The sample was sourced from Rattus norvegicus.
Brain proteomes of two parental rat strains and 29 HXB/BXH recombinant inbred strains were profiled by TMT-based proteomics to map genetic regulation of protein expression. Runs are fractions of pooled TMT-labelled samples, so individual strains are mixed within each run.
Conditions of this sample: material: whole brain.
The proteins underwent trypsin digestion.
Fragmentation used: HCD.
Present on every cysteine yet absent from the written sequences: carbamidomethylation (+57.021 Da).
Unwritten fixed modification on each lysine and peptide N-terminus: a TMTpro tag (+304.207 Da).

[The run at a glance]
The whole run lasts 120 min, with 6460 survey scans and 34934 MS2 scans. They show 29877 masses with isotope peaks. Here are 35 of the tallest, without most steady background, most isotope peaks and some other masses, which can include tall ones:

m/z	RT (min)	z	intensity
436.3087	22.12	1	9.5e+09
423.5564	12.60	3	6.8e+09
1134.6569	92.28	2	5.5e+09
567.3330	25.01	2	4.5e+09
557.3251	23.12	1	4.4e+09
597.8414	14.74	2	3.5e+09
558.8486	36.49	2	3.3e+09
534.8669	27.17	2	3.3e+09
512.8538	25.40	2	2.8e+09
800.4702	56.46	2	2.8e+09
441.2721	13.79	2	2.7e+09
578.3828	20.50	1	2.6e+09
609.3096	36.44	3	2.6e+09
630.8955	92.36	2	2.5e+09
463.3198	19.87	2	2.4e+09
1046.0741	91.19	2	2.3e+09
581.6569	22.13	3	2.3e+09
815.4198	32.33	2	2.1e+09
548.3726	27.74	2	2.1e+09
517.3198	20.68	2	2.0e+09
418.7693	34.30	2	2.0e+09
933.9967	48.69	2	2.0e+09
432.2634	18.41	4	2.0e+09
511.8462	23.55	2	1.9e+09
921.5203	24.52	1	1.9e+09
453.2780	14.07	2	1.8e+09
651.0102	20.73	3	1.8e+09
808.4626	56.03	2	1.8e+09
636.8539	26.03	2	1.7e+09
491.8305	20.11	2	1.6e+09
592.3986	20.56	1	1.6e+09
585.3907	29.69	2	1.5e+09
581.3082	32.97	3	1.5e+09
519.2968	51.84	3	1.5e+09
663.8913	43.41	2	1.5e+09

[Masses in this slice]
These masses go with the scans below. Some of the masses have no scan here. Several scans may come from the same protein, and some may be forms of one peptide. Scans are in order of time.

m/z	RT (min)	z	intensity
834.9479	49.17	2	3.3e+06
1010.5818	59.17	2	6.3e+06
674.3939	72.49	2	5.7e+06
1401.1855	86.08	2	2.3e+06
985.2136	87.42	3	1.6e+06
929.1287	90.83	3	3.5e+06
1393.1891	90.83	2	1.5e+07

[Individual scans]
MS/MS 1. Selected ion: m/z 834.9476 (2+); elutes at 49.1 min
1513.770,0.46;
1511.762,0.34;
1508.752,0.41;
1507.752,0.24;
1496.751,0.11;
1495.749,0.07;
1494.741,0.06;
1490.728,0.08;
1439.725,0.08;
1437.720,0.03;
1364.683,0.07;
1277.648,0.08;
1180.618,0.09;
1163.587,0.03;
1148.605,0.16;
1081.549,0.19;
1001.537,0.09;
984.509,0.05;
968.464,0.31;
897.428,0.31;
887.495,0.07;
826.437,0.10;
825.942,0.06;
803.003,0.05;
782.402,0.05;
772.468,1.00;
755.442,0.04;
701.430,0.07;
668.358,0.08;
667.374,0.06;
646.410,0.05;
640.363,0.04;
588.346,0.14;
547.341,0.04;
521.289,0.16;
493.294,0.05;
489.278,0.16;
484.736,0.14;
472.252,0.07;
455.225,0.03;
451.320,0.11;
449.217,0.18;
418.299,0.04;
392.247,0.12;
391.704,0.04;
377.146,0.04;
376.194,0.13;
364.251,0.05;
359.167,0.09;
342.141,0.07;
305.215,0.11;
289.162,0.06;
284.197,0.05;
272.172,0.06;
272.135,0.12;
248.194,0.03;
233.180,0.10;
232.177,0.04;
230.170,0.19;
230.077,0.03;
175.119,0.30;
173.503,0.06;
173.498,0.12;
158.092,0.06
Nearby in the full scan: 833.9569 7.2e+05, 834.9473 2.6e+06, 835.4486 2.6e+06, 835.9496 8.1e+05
Identified fragments: 158.09 y1-NH3+; 175.12 y1+; 230.08 internal-ND; 272.14 y2-NH3+; 284.20 internal-AIV; 289.16 y2+; 305.22 intact tag; 359.17 y3-NH3+; 364.25 a1+; 376.19 y3+; 377.15 internal-FND; 392.25 b1+; 472.25 y4-NH3+; 489.28 y4+; 493.29 a2+; 521.29 b2+; 588.35 y5+; 640.36 a3+; 668.36 b3+; 701.43 y6+; 755.44 y7-NH3+; 772.47 y7+; 782.40 b4+; 825.94 precursor-H2O++; 826.44 precursor-NH3++; 887.50 y8+; 897.43 b5+; 968.46 b6+; 984.51 y9-NH3+; 1001.54 y9+; 1081.55 b7+; 1148.61 y10+; 1163.59 b8-NH3+; 1180.62 b8+; 1277.65 y11+
Likeliest peptide: SEFNDAIVISNR
Chance of being right: 99%
Source protein: Neuralized-like protein 4 (Neurl4, D4A198)

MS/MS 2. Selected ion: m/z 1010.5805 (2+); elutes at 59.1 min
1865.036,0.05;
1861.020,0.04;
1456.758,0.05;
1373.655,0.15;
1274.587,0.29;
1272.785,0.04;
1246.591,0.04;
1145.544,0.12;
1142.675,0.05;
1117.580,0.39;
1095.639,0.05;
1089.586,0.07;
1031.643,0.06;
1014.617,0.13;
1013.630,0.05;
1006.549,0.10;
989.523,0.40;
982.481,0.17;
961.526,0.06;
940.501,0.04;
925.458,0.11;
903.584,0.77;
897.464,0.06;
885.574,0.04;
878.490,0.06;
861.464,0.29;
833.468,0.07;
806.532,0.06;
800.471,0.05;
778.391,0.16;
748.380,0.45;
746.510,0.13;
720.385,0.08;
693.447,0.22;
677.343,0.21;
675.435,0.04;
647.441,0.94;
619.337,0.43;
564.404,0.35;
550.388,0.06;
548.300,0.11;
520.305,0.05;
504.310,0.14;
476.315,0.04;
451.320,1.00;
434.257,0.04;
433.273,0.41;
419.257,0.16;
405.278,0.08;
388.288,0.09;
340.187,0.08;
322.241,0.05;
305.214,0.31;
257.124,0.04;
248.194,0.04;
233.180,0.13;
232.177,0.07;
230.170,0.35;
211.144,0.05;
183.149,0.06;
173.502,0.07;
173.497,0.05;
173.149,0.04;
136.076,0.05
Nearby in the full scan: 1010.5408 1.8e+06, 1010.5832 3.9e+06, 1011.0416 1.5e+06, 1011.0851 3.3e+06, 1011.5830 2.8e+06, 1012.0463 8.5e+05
Identified fragments: 183.15 internal-PL-CO; 211.14 internal-PL; 257.12 internal-QQ; 305.21 intact tag; 340.19 internal-PLE; 405.28 a1+; 433.27 b1+; 451.32 y1+; 476.32 a2+; 504.31 b2+; 564.40 y2+; 619.34 b3+; 675.44 y3-H2O+; 693.45 y3+; 720.39 a4+; 748.38 b4+; 806.53 y4+; 833.47 a5+; 861.46 b5+; 885.57 y5-H2O+; 903.58 y5+; 961.53 a6+; 989.52 b6+; 1013.63 y6-H2O+; 1014.62 y6-NH3+; 1031.64 y6+; 1089.59 a7+; 1117.58 b7+; 1142.68 y7-NH3+; 1272.79 y8+; 1456.76 b10+
Likeliest peptide: QADELQQPLELK
Chance of being right: 99%
Source protein: Signal transducer and activator of transcription (Stat2, Q5XI26)

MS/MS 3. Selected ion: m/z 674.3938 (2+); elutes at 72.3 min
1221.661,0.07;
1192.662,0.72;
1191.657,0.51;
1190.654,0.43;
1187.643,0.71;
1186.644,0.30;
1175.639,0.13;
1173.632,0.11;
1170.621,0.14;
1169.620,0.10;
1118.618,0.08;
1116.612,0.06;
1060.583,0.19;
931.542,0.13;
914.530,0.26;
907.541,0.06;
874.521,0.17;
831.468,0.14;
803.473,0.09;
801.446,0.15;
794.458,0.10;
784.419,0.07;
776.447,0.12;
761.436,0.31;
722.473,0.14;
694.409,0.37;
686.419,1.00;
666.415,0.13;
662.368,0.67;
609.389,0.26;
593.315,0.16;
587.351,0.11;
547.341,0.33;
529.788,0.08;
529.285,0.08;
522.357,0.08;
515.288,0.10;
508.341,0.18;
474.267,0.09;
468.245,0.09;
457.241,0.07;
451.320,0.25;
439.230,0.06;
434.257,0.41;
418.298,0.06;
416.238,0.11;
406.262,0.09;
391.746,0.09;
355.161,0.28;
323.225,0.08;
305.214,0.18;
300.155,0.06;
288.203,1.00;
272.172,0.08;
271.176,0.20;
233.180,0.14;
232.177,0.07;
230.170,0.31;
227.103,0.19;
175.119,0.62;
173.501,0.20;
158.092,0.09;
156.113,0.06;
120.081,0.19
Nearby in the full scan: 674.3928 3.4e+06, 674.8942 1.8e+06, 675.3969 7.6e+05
Identified fragments: 158.09 y1-NH3+; 175.12 y1+; 271.18 y2-NH3+; 288.20 y2+; 300.16 internal-LGE; 305.21 intact tag; 406.26 a1+; 434.26 b1+; 457.24 y4-NH3+; 474.27 y4+; 547.34 b2+; 587.35 y5+; 662.37 b3+; 686.42 y6+; 761.44 b4+; 784.42 y7-NH3+; 801.45 y7+; 874.52 b5+; 914.53 y8+; 931.54 b6+; 1060.58 b7+
Likeliest peptide: ELDVLGELR
Chance of being right: 99%
Source protein: Golgin B1 (Golgb1, G3V6A8)

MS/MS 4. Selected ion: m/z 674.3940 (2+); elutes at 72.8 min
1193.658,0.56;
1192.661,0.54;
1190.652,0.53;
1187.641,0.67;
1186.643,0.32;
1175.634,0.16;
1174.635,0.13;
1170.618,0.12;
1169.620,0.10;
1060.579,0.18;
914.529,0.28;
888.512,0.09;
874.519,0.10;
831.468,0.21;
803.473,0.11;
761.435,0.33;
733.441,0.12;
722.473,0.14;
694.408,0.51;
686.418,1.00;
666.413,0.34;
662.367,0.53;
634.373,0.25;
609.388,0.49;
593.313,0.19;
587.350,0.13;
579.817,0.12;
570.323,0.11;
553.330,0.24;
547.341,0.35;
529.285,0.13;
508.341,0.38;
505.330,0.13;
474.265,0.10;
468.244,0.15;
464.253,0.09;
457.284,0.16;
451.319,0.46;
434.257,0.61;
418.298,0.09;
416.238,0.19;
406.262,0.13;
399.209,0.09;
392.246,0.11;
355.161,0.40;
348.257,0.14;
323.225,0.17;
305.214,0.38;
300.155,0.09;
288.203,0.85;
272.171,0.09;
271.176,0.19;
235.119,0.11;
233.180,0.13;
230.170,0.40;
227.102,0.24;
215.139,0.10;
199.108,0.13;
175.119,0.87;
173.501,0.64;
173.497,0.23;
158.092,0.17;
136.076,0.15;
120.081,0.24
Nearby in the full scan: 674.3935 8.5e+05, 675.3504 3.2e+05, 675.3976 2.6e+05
The same precursor as scan 3 and at about the same time. Recurring here: scan 3's b5+, b7+, y1+, y2+, y4+, y5+, y6+ and y8+.
Identified fragments: 158.09 y1-NH3+; 175.12 y1+; 271.18 y2-NH3+; 288.20 y2+; 300.16 internal-LGE; 305.21 intact tag; 406.26 a1+; 434.26 b1+; 474.27 y4+; 547.34 b2+; 570.32 y5-NH3+; 587.35 y5+; 634.37 a3+; 662.37 b3+; 686.42 y6+; 733.44 a4+; 761.44 b4+; 874.52 b5+; 914.53 y8+; 1060.58 b7+
Likeliest peptide: ELDVLGELR
Chance of being right: 99%
Source protein: Golgin B1 (Golgb1, G3V6A8)

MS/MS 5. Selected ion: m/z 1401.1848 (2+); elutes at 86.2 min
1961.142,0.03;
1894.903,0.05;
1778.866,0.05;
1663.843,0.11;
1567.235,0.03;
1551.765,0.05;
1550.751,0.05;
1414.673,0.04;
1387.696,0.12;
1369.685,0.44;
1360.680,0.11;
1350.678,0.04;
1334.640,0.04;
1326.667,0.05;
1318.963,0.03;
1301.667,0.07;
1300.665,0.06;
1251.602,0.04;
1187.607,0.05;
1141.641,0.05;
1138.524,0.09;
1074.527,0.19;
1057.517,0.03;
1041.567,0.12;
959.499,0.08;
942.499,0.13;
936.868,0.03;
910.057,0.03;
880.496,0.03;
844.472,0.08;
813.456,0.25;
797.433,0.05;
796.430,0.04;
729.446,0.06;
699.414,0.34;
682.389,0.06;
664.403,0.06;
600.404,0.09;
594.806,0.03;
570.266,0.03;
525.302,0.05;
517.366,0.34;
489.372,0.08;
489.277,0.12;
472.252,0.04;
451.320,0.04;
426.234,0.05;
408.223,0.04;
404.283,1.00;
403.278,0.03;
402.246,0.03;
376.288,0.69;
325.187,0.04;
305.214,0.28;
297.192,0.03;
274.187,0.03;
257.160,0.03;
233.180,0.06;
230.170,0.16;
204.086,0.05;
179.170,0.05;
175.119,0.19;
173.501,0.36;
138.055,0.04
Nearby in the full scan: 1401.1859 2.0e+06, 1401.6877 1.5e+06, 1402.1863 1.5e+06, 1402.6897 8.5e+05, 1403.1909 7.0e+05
Identified fragments: 175.12 y1+; 257.16 y2-NH3+; 274.19 y2+; 305.21 intact tag; 325.19 internal-NPI; 376.29 a1+; 402.25 y3+; 404.28 b1+; 426.23 internal-PISQ; 472.25 y4-NH3+; 489.28 y4+; 489.37 a2+; 517.37 b2+; 525.30 internal-PISQV; 600.40 b3-CH4SO+; 664.40 b3+; 682.39 y6-NH3+; 699.41 y6+; 729.45 b4-CH4SO+; 796.43 y7-NH3+; 813.46 y7+; 844.47 b5-CH4SO+; 942.50 y8+; 959.50 b6-CH4SO+; 1041.57 y9+; 1074.53 b7-CH4SO+; 1138.52 b7+; 1187.61 b8-CH4SO+; 1251.60 b8+; 1300.67 y11+; 1301.67 y11+ isotope; 1350.68 b9-CH4SO+; 1369.69 y12-H2O+; 1387.70 y12+; 1414.67 b9+; 1550.75 y13+; 1551.77 y13+ isotope; 1663.84 y14+; 1778.87 y15+
Likeliest peptide: VLM[+15.9949]EDDDLYSCVVENPISQVR
Chance of being right: 99%
Source protein: Hepatic and glial cell adhesion molecule (Hepacam, A0A8I6B3X3)

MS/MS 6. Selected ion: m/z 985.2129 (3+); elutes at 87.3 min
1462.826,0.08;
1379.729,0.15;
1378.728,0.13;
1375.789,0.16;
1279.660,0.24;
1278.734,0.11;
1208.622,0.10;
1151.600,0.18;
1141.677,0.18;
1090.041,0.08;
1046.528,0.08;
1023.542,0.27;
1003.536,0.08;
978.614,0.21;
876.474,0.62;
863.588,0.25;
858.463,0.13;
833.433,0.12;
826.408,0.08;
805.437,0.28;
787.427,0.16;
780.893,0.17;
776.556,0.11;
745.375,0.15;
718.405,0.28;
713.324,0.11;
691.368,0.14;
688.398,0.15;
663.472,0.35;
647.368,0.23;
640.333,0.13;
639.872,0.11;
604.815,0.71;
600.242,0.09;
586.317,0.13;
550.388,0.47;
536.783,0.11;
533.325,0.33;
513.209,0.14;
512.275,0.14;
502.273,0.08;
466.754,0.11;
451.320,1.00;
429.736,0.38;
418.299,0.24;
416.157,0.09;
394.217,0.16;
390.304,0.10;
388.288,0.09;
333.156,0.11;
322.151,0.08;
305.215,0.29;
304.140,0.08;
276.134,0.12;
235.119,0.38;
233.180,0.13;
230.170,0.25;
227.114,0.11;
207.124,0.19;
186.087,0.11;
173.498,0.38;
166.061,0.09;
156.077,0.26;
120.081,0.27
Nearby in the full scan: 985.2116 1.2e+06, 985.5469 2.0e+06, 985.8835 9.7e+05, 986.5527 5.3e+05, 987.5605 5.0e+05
Identified fragments: 120.08 Imm-F; 186.09 internal-NA; 207.12 internal-PH-CO; 235.12 internal-PH; 276.13 internal-FQ; 304.14 internal-SPH-H2O; 305.22 intact tag; 322.15 internal-SPH; 333.16 internal-FQG; 390.30 a1+; 416.16 internal-HYD; 418.30 b1+; 451.32 y1+; 513.21 internal-PHYD; 533.33 b2+; 550.39 y2+; 600.24 internal-PHYDS; 639.87 y8++; 647.37 b3+; 663.47 y3+; 688.40 y9++; 713.32 internal-PHYDSL; 718.41 b4+; 776.56 y4+; 787.43 b5-H2O+; 805.44 b5+; 858.46 b6-H2O+; 863.59 y5+; 876.47 b6+; 978.61 y6+; 1023.54 b7+; 1141.68 y7+; 1151.60 b8+; 1208.62 b9+; 1278.73 y8+; 1279.66 b10+; 1375.79 y9+; 1378.73 b11+; 1379.73 b11+ isotope; 1462.83 y10+
Likeliest peptide: LDNASAFQGAVISPHYDSLLVK
Chance of being right: 99%
Source protein: Pyruvate carboxylase, mitochondrial (Pc, P52873)

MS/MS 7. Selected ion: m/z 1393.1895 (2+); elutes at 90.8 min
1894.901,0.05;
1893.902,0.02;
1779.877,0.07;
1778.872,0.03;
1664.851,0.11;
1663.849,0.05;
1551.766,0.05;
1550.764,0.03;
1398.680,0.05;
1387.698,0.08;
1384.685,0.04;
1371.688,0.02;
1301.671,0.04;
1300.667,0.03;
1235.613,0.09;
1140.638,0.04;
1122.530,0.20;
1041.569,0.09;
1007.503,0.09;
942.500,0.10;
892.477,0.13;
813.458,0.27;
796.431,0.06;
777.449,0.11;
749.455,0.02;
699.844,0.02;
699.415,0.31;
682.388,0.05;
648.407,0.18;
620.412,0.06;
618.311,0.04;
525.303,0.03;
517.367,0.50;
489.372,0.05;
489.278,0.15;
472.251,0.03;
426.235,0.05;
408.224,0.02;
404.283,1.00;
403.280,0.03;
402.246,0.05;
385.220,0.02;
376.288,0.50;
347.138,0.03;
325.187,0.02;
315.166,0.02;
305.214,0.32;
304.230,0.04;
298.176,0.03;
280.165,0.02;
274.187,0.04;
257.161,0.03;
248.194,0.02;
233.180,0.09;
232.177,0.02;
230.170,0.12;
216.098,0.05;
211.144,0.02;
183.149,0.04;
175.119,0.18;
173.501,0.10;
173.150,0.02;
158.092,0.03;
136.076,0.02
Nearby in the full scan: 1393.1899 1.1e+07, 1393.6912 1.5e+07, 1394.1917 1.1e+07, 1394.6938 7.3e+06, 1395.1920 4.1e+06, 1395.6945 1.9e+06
Against scan 5, this peptide measures about 15.99 Da lighter. Recurring here: scan 5's y7+, y8+, y9+, y11+, y12+, y13+, y14+ and y15+. Shifted by that mass: scan 5's b3+ to 648.41, b7+ to 1122.53, b8+ to 1235.61, b9+ to 1398.68.
Identified fragments: 136.08 Imm-Y; 158.09 y1-NH3+; 175.12 y1+; 183.15 internal-PI-CO; 211.14 internal-PI; 216.10 internal-SQ; 257.16 y2-NH3+; 274.19 y2+; 280.17 internal-PIS-H2O; 298.18 internal-PIS; 305.21 intact tag; 315.17 internal-SQV; 325.19 internal-NPI; 347.14 internal-SCV; 376.29 a1+; 385.22 y3-NH3+; 402.25 y3+; 404.28 b1+; 426.24 internal-PISQ; 472.25 y4-NH3+; 489.28 y4+; 489.37 a2+; 517.37 b2+; 525.30 internal-PISQV; 620.41 a3+; 648.41 b3+; 682.39 y6-NH3+; 699.42 y6+; 749.46 a4+; 777.45 b4+; 796.43 y7-NH3+; 813.46 y7+; 892.48 b5+; 942.50 y8+; 1007.50 b6+; 1041.57 y9+; 1122.53 b7+; 1140.64 y10+; 1235.61 b8+; 1300.67 y11+; 1301.67 y11+ isotope; 1384.69 precursor-NH3++; 1387.70 y12+; 1398.68 b9+; 1550.76 y13+; 1551.77 y13+ isotope; 1663.85 y14+; 1778.87 y15+; 1893.90 y16+
Likeliest peptide: VLMEDDDLYSCVVENPISQVR
Chance of being right: 99%
Source protein: Hepatic and glial cell adhesion molecule (Hepacam, A0A8I6B3X3)

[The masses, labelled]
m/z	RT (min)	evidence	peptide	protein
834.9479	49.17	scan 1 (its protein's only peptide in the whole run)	SEFNDAIVISNR	Neurl4 (rests on one peptide)
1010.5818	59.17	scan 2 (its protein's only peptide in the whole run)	QADELQQPLELK	Stat2 (rests on one peptide)
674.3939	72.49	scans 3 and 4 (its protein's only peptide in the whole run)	ELDVLGELR	Golgb1 (rests on one peptide)
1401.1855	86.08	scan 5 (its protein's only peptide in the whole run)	VLM[+15.9949]EDDDLYSCVVENPISQVR	Hepacam (rests on one peptide)
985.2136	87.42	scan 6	LDNASAFQGAVISPHYDSLLVK	Pc
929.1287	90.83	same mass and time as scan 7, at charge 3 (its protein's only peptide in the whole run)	VLMEDDDLYSCVVENPISQVR	Hepacam (rests on one peptide)
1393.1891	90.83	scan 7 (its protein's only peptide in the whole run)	VLMEDDDLYSCVVENPISQVR	Hepacam (rests on one peptide)